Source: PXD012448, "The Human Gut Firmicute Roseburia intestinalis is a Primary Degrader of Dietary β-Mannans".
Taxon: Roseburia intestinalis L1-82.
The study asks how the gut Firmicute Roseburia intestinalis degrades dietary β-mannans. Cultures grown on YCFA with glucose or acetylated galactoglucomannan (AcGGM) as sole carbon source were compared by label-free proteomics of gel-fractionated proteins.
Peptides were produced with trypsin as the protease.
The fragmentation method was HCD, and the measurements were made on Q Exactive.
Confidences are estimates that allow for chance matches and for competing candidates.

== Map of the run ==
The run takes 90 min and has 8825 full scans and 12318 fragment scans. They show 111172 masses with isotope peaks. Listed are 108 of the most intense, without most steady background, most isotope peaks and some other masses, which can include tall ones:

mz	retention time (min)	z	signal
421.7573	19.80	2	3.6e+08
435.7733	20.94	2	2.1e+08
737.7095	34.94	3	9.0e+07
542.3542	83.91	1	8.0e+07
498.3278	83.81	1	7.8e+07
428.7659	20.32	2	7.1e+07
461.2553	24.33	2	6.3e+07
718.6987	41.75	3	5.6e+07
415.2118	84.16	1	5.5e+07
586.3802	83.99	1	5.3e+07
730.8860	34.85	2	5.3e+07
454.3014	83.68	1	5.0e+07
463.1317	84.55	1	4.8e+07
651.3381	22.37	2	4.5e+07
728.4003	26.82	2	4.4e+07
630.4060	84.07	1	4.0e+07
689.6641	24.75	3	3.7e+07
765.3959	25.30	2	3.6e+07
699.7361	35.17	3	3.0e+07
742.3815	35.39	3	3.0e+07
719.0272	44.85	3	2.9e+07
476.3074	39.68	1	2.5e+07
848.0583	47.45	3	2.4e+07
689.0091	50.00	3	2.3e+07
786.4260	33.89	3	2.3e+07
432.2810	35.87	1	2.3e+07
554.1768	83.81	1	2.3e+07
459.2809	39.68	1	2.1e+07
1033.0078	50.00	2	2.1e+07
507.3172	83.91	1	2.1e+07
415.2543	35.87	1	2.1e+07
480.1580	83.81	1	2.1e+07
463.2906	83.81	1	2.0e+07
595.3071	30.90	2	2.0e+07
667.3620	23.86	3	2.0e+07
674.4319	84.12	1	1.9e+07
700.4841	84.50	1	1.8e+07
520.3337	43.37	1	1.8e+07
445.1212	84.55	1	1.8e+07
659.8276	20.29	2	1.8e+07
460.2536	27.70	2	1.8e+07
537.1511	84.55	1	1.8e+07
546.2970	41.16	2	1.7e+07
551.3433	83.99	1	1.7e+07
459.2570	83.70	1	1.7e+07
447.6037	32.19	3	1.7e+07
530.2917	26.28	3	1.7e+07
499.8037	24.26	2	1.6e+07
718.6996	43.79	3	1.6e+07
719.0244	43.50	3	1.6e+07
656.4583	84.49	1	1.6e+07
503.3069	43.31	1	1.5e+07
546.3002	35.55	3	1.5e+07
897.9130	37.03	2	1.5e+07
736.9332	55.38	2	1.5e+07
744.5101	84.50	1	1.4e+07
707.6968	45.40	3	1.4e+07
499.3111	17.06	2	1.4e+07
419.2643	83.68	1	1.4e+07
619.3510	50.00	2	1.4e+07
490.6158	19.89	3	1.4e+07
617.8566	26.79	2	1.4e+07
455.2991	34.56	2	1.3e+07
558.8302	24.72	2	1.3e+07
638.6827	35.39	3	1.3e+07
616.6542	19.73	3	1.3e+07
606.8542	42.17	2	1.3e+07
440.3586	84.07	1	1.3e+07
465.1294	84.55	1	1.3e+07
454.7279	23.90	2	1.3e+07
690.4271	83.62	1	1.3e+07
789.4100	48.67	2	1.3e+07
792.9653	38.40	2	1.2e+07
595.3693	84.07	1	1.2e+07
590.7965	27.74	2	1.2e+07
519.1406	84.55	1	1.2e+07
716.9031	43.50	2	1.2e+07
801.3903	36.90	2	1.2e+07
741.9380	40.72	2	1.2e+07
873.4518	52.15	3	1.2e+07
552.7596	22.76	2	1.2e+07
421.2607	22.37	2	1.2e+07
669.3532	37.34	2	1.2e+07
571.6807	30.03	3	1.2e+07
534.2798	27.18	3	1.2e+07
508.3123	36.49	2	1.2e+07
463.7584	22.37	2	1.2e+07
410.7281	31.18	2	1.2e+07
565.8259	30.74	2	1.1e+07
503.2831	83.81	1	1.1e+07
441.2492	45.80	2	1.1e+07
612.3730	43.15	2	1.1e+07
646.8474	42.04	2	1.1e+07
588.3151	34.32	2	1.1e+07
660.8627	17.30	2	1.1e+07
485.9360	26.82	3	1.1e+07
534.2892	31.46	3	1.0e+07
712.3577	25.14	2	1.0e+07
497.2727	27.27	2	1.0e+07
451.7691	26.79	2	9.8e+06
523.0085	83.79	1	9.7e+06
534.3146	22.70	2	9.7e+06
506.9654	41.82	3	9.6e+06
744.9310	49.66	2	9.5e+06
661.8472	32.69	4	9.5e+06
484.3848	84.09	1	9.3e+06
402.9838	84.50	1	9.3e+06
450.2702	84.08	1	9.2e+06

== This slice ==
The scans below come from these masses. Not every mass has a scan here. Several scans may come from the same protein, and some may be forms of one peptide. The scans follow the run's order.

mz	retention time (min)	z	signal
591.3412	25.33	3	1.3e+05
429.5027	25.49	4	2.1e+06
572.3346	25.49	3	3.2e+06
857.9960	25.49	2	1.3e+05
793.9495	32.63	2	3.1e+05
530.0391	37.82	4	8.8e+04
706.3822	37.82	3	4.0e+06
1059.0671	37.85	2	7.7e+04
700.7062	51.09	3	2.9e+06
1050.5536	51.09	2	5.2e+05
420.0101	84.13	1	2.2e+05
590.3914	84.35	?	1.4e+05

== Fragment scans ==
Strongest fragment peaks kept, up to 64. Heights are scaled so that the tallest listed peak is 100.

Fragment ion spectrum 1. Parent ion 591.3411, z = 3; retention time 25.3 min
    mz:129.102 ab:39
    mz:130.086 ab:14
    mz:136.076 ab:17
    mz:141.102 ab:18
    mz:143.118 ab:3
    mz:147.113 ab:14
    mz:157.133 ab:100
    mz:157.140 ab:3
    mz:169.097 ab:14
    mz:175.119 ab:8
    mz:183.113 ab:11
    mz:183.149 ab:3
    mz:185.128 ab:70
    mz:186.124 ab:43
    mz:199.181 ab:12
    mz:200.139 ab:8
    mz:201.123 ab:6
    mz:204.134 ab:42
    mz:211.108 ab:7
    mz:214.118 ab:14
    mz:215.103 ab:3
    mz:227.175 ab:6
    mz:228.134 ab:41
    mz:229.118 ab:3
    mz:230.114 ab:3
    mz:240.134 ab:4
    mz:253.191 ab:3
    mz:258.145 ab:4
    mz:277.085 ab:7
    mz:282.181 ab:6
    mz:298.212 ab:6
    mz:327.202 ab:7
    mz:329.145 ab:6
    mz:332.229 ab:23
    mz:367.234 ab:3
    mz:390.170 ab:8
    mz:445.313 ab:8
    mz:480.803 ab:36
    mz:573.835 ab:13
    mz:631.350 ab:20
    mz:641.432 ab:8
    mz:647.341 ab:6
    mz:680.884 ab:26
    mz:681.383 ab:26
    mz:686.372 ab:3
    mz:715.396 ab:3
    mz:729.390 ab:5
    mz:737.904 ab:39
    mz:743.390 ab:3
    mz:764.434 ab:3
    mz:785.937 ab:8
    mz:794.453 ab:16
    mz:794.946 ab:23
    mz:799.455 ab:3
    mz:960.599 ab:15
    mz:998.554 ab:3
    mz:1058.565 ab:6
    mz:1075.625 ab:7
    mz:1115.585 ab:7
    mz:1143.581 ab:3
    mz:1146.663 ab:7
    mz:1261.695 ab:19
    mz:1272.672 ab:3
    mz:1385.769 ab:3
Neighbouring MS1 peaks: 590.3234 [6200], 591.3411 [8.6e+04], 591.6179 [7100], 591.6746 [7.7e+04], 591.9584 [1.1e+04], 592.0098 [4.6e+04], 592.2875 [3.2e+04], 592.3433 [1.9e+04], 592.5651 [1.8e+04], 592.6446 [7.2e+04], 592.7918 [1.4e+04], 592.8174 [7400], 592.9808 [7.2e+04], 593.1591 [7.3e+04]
Assignments: 157.13 a2, 185.13 b2, 186.12 internal-NV-28, 228.13 internal-LN, 129.10 y1-18, 737.90 y12^2, 480.80 y7^2, 681.38 y11^2 13C, 680.88 y11^2, 332.23 y2, 631.35 y10^2, 1261.70 y10, 136.08 imm(Y), 794.45 y13^2, 960.60 y7, 147.11 y1, 214.12 internal-NV, 130.09 y1-17, 573.84 y9^2, 199.18 internal-LL-28, 200.14 internal-LN-28, 445.31 y3, 641.43 y5, 785.94 y13-17^2, 1146.66 y9, 327.20 internal-LNV, 1075.63 y8, 329.15 internal-NVD, 298.21 b3, 227.18 internal-LL, 729.39 y12-17^2, 215.10 internal-VD
ID: ALLNVDADYRPVLK(cam)K (75%)
Source protein: Small ribosomal subunit protein uS9 (rpsI, C7G8L2), if the peptide is right

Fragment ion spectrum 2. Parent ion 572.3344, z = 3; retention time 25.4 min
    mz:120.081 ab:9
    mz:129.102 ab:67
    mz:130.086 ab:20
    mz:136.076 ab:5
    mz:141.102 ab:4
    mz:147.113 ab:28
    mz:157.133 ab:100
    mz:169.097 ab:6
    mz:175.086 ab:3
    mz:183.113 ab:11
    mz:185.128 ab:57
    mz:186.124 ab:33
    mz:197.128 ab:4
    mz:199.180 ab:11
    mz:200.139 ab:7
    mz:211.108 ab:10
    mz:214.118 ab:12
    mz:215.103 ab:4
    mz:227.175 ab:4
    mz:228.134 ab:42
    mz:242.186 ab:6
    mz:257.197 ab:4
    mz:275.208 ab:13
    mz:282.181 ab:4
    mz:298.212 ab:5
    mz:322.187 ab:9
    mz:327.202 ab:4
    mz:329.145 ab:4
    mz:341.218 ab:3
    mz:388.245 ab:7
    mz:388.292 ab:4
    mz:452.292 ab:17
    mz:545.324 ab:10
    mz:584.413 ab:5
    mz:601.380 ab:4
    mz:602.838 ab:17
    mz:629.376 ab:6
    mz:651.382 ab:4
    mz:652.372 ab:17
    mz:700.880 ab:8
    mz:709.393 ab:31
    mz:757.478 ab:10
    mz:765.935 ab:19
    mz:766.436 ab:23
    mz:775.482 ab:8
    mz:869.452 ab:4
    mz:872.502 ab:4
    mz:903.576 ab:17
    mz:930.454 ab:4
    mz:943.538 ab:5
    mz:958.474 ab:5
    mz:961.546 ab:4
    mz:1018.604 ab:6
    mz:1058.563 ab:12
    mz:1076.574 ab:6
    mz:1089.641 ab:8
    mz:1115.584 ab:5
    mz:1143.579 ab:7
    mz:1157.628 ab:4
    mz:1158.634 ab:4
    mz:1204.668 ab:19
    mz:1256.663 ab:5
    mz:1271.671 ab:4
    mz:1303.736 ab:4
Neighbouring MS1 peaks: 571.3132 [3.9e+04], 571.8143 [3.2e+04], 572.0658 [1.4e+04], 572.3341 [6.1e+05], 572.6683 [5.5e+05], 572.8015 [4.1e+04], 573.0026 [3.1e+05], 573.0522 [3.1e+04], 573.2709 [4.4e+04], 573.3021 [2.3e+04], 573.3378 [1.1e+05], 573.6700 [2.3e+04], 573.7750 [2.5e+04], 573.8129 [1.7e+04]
Assignments: 157.13 a2, 129.10 y1-18, 185.13 b2, 228.13 internal-LN, 186.12 internal-NV-28, 709.39 y12^2, 147.11 y1, 766.44 y13^2 13C, 130.09 y1-17, 765.94 y13^2, 1204.67 y10, 903.58 y7, 602.84 y10^2, 652.37 y11^2, 452.29 y7^2, 275.21 y2, 214.12 internal-NV, 199.18 internal-LL-28, 545.32 y9^2, 1089.64 y9, 700.88 y12-17^2, 200.14 internal-LN-28, 242.19 internal-LK, 1018.60 y8, 298.21 b3, 136.08 imm(Y), 584.41 y5, 215.10 internal-VD, 1303.74 y11, 329.15 internal-NVD, 197.13 internal-PV, 227.18 internal-LL, 388.29 y3, 257.20 y2-18, 327.20 internal-LNV, 341.22 internal-LLN
ID: ALLNVDADYRPVLKK (99%)
Source protein: Small ribosomal subunit protein uS9 (rpsI, C7G8L2)

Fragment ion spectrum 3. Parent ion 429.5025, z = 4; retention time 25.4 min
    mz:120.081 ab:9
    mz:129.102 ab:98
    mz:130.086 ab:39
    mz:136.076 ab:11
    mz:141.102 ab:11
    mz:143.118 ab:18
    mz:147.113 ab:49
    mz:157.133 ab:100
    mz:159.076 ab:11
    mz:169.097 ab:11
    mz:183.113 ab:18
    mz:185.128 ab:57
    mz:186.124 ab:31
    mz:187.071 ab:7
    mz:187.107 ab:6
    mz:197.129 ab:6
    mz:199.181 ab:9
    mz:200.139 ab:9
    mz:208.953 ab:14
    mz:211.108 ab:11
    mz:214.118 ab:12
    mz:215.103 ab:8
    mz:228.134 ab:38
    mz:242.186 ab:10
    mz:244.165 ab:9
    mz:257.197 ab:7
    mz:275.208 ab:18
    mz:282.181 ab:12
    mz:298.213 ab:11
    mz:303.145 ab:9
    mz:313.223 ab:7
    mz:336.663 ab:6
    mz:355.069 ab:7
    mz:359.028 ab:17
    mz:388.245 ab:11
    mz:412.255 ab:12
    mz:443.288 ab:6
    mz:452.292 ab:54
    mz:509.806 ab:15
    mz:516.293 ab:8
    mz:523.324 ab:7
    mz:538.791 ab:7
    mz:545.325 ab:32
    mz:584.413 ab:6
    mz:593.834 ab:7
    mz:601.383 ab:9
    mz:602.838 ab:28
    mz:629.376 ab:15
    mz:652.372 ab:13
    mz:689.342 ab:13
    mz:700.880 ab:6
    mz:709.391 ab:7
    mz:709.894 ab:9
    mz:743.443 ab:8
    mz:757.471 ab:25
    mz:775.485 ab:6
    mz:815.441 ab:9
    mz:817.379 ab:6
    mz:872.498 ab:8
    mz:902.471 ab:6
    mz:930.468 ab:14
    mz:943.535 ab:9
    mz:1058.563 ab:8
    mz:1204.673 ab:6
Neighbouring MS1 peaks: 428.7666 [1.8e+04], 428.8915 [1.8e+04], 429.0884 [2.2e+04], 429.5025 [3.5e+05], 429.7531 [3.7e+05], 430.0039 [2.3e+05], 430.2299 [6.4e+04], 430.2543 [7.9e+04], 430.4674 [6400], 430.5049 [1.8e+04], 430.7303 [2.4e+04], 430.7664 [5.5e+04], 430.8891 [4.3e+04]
The same neutral mass as scan 2, at another charge and at about the same time. Recurring here: scan 2's y2, y5, y7^2, y9^2, y10, y10^2, y11^2 and y12^2.
Assignments: 157.13 a2, 129.10 y1-18, 185.13 b2, 452.29 y7^2, 147.11 y1, 130.09 y1-17, 228.13 internal-LN, 545.33 y9^2, 186.12 internal-NV-28, 602.84 y10^2, 275.21 y2, 509.81 y8^2, 652.37 y11^2, 214.12 internal-NV, 412.26 b4, 159.08 internal-DA-28, 136.08 imm(Y), 298.21 b3, 242.19 internal-LK, 200.14 internal-LN-28, 709.89 y12^2 13C, 215.10 internal-VD, 516.29 internal-YRPV, 593.83 y10-18^2, 187.07 internal-DA, 257.20 y2-18, 709.39 y12^2, 187.11 internal-VD-28, 1204.67 y10, 584.41 y5, 700.88 y12-17^2, 197.13 internal-PV
ID: ALLNVDADYRPVLKK (99%)
Source protein: Small ribosomal subunit protein uS9 (rpsI, C7G8L2)

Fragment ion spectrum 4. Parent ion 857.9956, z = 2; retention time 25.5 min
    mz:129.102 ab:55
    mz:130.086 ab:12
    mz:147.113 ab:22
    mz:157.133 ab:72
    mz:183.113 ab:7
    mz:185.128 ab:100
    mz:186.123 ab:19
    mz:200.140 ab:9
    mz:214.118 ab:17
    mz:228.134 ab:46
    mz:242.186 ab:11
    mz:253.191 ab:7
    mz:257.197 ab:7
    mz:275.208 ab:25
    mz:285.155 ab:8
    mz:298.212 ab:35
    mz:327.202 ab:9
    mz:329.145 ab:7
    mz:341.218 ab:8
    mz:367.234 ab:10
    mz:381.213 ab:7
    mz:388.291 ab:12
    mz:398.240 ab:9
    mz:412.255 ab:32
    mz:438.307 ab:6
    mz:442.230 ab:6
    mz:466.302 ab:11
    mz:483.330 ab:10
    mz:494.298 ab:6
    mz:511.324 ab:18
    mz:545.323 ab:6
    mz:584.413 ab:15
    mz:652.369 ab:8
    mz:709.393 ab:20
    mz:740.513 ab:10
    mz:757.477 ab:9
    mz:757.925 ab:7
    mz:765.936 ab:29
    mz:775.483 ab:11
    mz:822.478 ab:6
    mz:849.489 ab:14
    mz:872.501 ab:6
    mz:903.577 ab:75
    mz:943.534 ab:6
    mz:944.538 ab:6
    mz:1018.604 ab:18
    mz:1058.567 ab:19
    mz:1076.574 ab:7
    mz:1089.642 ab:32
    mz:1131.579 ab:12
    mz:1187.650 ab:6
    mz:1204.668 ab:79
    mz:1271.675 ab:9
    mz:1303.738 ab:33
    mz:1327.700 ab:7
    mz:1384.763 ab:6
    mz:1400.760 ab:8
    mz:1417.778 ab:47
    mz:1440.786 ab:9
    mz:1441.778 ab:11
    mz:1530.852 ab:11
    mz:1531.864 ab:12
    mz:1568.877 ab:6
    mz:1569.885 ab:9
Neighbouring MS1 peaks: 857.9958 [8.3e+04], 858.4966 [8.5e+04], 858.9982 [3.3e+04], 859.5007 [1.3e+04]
Same neutral mass as scan 3, at another charge and at about the same time. Shared peaks include scan 3's b4, y1, y2, y5, y9^2, y10, y11^2 and y12^2.
Assignments: 185.13 b2, 1204.67 y10, 903.58 y7, 157.13 a2, 129.10 y1-18, 1417.78 y12, 228.13 internal-LN, 298.21 b3, 1303.74 y11, 1089.64 y9, 412.26 b4, 765.94 y13^2, 275.21 y2, 147.11 y1, 709.39 y12^2, 186.12 internal-NV-28, 511.32 b5, 1018.60 y8, 214.12 internal-NV, 584.41 y5, 849.49 p-17^2, 1131.58 b10, 1531.86 y13 13C, 130.09 y1-17, 388.29 y3, 242.19 internal-LK, 1441.78 b13 13C, 1530.85 y13, 740.51 y6, 483.33 a5, 1569.89 b14 13C, 200.14 internal-LN-28, 1440.79 b13, 327.20 internal-LNV, 1400.76 y12-17, 652.37 y11^2, 341.22 internal-LLN, 329.15 internal-NVD, 257.20 y2-18, 1327.70 b12, 494.30 b5-17, 822.48 y14^2, 438.31 internal-PVLK, 1187.65 y10-17, 442.23 internal-LNVD, 1568.88 b14, 545.32 y9^2
ID: ALLNVDADYRPVLKK (99%)
Source protein: Small ribosomal subunit protein uS9 (rpsI, C7G8L2)

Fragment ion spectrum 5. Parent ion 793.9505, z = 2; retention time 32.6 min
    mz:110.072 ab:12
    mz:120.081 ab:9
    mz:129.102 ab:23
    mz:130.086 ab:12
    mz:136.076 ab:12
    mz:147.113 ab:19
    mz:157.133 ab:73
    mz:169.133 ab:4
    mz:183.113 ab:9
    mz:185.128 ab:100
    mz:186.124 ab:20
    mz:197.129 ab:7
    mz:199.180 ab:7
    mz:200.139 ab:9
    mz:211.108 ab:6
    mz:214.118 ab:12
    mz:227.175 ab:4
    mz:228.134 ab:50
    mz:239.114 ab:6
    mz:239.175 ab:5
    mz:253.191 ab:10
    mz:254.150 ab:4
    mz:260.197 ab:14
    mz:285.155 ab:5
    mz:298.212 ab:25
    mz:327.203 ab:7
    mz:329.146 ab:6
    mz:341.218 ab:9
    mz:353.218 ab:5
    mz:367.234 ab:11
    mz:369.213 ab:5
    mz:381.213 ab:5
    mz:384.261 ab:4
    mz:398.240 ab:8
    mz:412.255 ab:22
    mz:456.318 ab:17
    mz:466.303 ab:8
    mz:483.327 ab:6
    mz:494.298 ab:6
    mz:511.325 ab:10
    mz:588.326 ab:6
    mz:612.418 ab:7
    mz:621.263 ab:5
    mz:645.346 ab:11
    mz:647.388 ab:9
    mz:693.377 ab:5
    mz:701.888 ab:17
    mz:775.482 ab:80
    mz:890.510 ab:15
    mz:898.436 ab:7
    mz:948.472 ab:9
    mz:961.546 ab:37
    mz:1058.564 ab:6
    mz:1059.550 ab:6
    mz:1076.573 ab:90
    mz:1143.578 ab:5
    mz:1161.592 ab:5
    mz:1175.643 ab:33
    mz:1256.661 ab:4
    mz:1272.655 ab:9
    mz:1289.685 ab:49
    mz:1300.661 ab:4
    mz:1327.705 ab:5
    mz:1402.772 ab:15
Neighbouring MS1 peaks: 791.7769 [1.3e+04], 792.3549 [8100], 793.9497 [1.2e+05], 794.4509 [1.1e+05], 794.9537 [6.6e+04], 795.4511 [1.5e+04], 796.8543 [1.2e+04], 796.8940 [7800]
Against scan 4, this peptide measures about 128.09 Da lighter. The peaks in common include scan 4's b2, b3, b4, b5, b12 and y1. Moved by the same mass: that scan's y3 to 260.20 (y2 here), y5 to 456.32 (y4 here), y6 to 612.42 (y5 here), y7 to 775.48 (y6 here), y8 to 890.51 (y7 here).
Assignments: 185.13 b2, 1076.57 y9, 775.48 y6, 157.13 a2, 228.13 internal-LN, 1289.69 y11, 961.55 y8, 1175.64 y10, 298.21 b3, 129.10 y1-18, 412.26 b4, 186.12 internal-NV-28, 147.11 y1, 701.89 y12^2, 456.32 y4, 890.51 y7, 1402.77 y12, 260.20 y2, 130.09 y1-17, 214.12 internal-NV, 136.08 imm(Y), 645.35 y11^2, 511.33 b5, 1272.66 y11-17, 200.14 internal-LN-28, 341.22 internal-LLN, 612.42 y5, 199.18 internal-LL-28, 197.13 internal-PV, 327.20 internal-LNV, 588.33 y10^2, 329.15 internal-NVD, 483.33 a5, 1059.55 y9-17, 1058.56 y9-18, 494.30 b5-17, 693.38 y12-17^2, 1327.71 b12, 384.26 a4, 169.13 internal-PV-28, 227.18 internal-LL
ID: ALLNVDADYRPVLK (99%)
Source protein: Small ribosomal subunit protein uS9 (rpsI, C7G8L2)

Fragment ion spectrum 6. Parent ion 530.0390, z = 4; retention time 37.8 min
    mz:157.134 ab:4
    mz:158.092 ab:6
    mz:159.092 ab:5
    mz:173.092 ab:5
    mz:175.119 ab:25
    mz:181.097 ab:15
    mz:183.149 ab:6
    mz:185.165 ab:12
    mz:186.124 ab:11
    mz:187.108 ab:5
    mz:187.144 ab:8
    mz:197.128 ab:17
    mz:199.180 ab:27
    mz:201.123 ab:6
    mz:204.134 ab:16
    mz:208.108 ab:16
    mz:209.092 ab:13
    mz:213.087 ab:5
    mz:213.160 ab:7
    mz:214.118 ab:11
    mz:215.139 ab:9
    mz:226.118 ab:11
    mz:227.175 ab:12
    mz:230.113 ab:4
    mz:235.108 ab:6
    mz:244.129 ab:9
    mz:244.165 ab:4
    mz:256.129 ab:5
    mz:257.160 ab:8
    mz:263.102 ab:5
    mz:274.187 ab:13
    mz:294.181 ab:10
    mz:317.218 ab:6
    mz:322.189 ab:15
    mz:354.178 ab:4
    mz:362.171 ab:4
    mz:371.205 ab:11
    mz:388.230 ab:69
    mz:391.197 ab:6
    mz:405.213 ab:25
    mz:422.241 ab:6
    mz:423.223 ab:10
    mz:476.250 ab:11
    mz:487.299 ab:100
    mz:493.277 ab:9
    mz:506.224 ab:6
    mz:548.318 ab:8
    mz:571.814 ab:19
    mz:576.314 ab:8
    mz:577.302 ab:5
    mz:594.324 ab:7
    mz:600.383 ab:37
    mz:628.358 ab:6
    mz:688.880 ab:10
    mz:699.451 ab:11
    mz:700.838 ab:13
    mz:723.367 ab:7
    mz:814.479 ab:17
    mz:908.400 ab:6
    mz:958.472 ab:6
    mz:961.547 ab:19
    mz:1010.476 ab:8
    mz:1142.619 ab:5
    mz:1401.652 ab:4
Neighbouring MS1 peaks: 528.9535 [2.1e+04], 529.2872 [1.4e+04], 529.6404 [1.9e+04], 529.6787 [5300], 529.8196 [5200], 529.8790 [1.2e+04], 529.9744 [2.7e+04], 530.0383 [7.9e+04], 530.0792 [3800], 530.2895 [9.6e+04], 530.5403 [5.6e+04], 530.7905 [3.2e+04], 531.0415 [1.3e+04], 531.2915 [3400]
Assignments: 487.30 y4, 388.23 y3, 600.38 y5, 175.12 y1, 961.55 y8, 197.13 internal-LT-18, 814.48 y7, 208.11 b2-18, 209.09 b2-17, 700.84 b13-18^2, 274.19 y2, 185.17 internal-VL-28, 699.45 y6, 186.12 internal-VN-28, 226.12 b2, 214.12 internal-VN, 371.21 y3-17, 688.88 y12^2, 423.22 b4-17, 244.13 internal-DK, 215.14 internal-LT, 493.28 b5-18, 187.14 internal-LT-28, 257.16 y2-17, 1010.48 b10-18, 213.16 internal-VL, 594.32 b6-18, 723.37 b7-18, 506.22 internal-DKFD, 235.11 internal-FD-28, 158.09 y1-17, 391.20 internal-DKF, 422.24 b4-18, 173.09 internal-TA, 263.10 internal-FD, 1401.65 b13-17, 362.17 internal-FDV
ID: QPLTATETADKFDVLVNVR (99%)
Source protein: Small ribosomal subunit protein uS9 (rpsI, C7G8L2)

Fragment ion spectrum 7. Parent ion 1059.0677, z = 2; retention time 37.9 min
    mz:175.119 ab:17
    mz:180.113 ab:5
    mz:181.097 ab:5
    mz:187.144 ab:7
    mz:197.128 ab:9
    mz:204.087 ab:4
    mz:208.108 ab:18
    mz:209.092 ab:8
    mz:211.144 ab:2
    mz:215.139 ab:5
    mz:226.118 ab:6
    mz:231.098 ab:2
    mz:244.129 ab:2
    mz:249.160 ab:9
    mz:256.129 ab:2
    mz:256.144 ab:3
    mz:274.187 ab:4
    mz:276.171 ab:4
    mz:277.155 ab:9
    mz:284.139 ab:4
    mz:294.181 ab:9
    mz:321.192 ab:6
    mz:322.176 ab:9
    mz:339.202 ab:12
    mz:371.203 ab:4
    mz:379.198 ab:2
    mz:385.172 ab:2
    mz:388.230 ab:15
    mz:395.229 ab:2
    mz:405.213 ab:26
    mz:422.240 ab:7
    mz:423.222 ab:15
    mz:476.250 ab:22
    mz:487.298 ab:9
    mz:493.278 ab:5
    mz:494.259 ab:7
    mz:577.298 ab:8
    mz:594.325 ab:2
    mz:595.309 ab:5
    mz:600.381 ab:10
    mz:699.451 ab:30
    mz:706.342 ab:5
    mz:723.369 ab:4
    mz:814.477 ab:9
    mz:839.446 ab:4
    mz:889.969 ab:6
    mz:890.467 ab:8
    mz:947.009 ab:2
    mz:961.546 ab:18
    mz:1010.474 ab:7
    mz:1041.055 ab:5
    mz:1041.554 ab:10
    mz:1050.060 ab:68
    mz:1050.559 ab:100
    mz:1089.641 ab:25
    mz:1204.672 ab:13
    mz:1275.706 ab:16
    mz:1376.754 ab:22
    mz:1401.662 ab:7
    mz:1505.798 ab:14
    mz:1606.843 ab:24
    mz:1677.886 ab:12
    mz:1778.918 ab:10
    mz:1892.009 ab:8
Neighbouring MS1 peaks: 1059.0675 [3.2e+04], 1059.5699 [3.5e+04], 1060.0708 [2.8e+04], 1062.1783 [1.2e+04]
The same neutral mass as scan 6, in a different charge state and at about the same time. Recurring here: scan 6's y1, y2, y3, y4, y5, y6, y7 and y8.
Assignments: 1050.56 p-17^2, 1050.06 p-18^2, 699.45 y6, 1089.64 y9, 1606.84 y14, 1376.75 y12, 208.11 b2-18, 961.55 y8, 175.12 y1, 1275.71 y11, 388.23 y3, 423.22 b4-17, 1505.80 y13, 1204.67 y10, 1677.89 y15, 339.20 b3, 600.38 y5, 1778.92 y16, 197.13 internal-LT-18, 814.48 y7, 322.18 b3-17, 487.30 y4, 209.09 b2-17, 1892.01 y17, 890.47 y16^2 13C, 494.26 b5-17, 187.14 internal-LT-28, 1401.66 b13-17, 422.24 b4-18, 1010.47 b10-18, 889.97 y16^2, 321.19 b3-18, 226.12 b2, 493.28 b5-18, 215.14 internal-LT, 595.31 b6-17, 371.20 y3-17, 276.17 internal-KF, 839.45 y15^2, 723.37 b7-18, 274.19 y2, 244.13 internal-DK, 231.10 internal-TE, 211.14 internal-PL, 594.33 b6-18
ID: QPLTATETADKFDVLVNVR (99%)
Source protein: Small ribosomal subunit protein uS9 (rpsI, C7G8L2)

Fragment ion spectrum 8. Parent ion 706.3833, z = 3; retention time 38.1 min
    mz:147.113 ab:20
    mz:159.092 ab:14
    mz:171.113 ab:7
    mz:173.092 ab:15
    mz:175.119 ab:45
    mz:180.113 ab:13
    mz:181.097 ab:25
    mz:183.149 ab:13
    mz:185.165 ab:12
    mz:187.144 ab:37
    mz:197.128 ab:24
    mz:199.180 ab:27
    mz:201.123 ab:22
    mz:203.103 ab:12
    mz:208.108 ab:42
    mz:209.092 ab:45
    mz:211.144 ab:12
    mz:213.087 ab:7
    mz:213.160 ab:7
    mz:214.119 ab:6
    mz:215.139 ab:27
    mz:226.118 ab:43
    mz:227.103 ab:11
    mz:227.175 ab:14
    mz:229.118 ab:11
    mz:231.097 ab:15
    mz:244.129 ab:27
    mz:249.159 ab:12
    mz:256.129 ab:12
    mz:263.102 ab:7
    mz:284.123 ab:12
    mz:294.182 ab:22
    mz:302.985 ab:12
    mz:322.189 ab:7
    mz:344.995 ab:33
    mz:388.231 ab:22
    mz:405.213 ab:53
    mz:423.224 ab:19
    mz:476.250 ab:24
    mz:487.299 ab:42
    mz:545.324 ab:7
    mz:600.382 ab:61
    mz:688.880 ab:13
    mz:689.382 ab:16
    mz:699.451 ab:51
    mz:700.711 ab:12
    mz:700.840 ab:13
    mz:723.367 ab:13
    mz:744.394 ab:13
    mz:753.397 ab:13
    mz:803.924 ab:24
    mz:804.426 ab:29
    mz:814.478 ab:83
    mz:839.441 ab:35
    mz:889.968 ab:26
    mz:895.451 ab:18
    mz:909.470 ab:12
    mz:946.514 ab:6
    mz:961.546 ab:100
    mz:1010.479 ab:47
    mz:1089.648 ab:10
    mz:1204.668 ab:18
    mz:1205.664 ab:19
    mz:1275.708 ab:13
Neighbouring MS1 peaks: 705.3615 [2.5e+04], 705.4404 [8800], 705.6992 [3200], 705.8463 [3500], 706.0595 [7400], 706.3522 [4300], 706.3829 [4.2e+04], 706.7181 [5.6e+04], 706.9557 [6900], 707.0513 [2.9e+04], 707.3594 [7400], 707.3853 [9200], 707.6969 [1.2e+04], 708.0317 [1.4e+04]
Same neutral mass as scan 6, in a different charge state and at about the same time. Shared peaks include scan 6's y1, y3, y4, y5, y6, y7, y8 and y12^2.
Assignments: 961.55 y8, 814.48 y7, 600.38 y5, 699.45 y6, 1010.48 b10-18, 175.12 y1, 209.09 b2-17, 226.12 b2, 487.30 y4, 208.11 b2-18, 187.14 internal-LT-28, 839.44 y15^2, 804.43 y14^2 13C, 215.14 internal-LT, 244.13 internal-DK, 889.97 y16^2, 197.13 internal-LT-18, 803.92 y14^2, 388.23 y3, 423.22 b4-17, 1205.66 y10 13C, 1204.67 y10, 895.45 b9-18, 689.38 y12^2 13C, 231.10 internal-TE, 173.09 internal-TA, 744.39 y13-18^2, 688.88 y12^2, 723.37 b7-18, 753.40 y13^2, 700.84 b13-18^2, 183.15 internal-PL-28, 1275.71 y11, 203.10 internal-TE-28, 185.17 internal-VL-28, 700.71 p-17^3, 211.14 internal-PL, 1089.65 y9, 545.32 y9^2, 263.10 internal-FD, 213.16 internal-VL, 213.09 internal-TE-18, 214.12 internal-VN, 946.51 y17^2
ID: QPLTATETADKFDVLVNVR (99%)
Source protein: Small ribosomal subunit protein uS9 (rpsI, C7G8L2)

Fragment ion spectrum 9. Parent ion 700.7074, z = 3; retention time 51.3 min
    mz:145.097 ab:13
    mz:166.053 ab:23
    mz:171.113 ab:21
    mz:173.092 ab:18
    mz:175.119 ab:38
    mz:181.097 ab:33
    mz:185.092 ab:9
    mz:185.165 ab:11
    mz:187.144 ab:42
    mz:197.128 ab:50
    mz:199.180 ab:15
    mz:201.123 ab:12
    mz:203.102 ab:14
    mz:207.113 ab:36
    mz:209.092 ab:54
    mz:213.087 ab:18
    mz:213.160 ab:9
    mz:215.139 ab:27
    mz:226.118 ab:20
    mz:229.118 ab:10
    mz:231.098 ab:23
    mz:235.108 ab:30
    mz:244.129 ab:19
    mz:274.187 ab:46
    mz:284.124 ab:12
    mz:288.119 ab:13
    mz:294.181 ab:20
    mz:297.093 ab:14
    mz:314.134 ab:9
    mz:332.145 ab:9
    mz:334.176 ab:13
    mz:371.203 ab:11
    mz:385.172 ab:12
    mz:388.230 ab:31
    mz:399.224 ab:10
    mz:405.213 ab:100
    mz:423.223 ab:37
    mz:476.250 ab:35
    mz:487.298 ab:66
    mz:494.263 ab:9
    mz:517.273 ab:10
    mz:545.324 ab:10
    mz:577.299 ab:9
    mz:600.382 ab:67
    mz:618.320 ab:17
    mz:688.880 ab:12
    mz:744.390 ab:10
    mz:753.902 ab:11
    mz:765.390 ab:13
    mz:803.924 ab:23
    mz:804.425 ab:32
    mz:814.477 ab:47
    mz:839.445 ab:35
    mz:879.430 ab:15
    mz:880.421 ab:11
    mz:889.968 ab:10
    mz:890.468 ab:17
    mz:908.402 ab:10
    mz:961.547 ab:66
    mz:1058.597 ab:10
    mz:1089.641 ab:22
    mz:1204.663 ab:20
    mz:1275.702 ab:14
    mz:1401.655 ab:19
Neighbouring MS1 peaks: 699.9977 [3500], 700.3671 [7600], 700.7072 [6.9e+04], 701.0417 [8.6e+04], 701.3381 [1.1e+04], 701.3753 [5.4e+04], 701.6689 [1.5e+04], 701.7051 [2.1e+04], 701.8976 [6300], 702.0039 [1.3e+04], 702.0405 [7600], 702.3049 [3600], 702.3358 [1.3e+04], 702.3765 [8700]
Compared with scan 7, the neutral mass is about 17.02 Da lighter. The peaks in common include that scan's y5, y7, y8, y9, y10, y11, y15^2 and y16^2. Moved by the same mass: scan 7's b2 to 209.09.
Assignments: 405.21 b4-18, 600.38 y5, 487.30 y4, 961.55 y8, 209.09 b2, 197.13 internal-LT-18, 814.48 y7, 274.19 y2, 187.14 internal-LT-28, 175.12 y1, 423.22 b4, 476.25 b5-18, 839.45 y15^2, 181.10 a2, 804.43 y14^2 13C, 388.23 y3, 215.14 internal-LT, 231.10 internal-TE, 803.92 y14^2, 1089.64 y9, 294.18 a3, 1204.66 y10, 244.13 internal-DK, 1401.66 b13, 213.09 internal-TE-18, 173.09 internal-TA, 890.47 y16^2 13C, 1275.70 y11, 203.10 internal-TE-28, 145.10 internal-TA-28, 288.12 internal-TAD, 688.88 y12^2, 185.17 internal-VL-28, 371.20 y3-17, 744.39 y13-18^2, 889.97 y16^2, 545.32 y9^2, 494.26 b5, 332.15 internal-TET, 314.13 internal-TET-18, 577.30 b6-18, 213.16 internal-VL
ID: (pyro)-QPLTATETADKFDVLVNVR (99%)
Source protein: Small ribosomal subunit protein uS9 (rpsI, C7G8L2)

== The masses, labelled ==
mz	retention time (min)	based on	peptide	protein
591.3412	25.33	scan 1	ALLNVDADYRPVLK(cam)K (uncertain)	rpsI, if the peptide is right
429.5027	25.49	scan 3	ALLNVDADYRPVLKK	rpsI
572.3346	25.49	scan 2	ALLNVDADYRPVLKK	rpsI
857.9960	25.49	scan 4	ALLNVDADYRPVLKK	rpsI
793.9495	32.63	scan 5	ALLNVDADYRPVLK	rpsI
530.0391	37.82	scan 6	QPLTATETADKFDVLVNVR	rpsI
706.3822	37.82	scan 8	QPLTATETADKFDVLVNVR	rpsI
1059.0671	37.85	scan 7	QPLTATETADKFDVLVNVR	rpsI
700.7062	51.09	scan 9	(pyro)-QPLTATETADKFDVLVNVR	rpsI
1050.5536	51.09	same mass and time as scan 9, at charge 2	(pyro)-QPLTATETADKFDVLVNVR	rpsI
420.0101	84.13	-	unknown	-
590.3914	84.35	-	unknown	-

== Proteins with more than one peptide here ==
- Scans 2, 3, 4, 5, 6, 7, 8 and 9: 3 peptides of Small ribosomal subunit protein uS9 (rpsI, C7G8L2). These scans cover residues 50-68 and 86-100 of its 130 residues. Scan 1 may belong here too.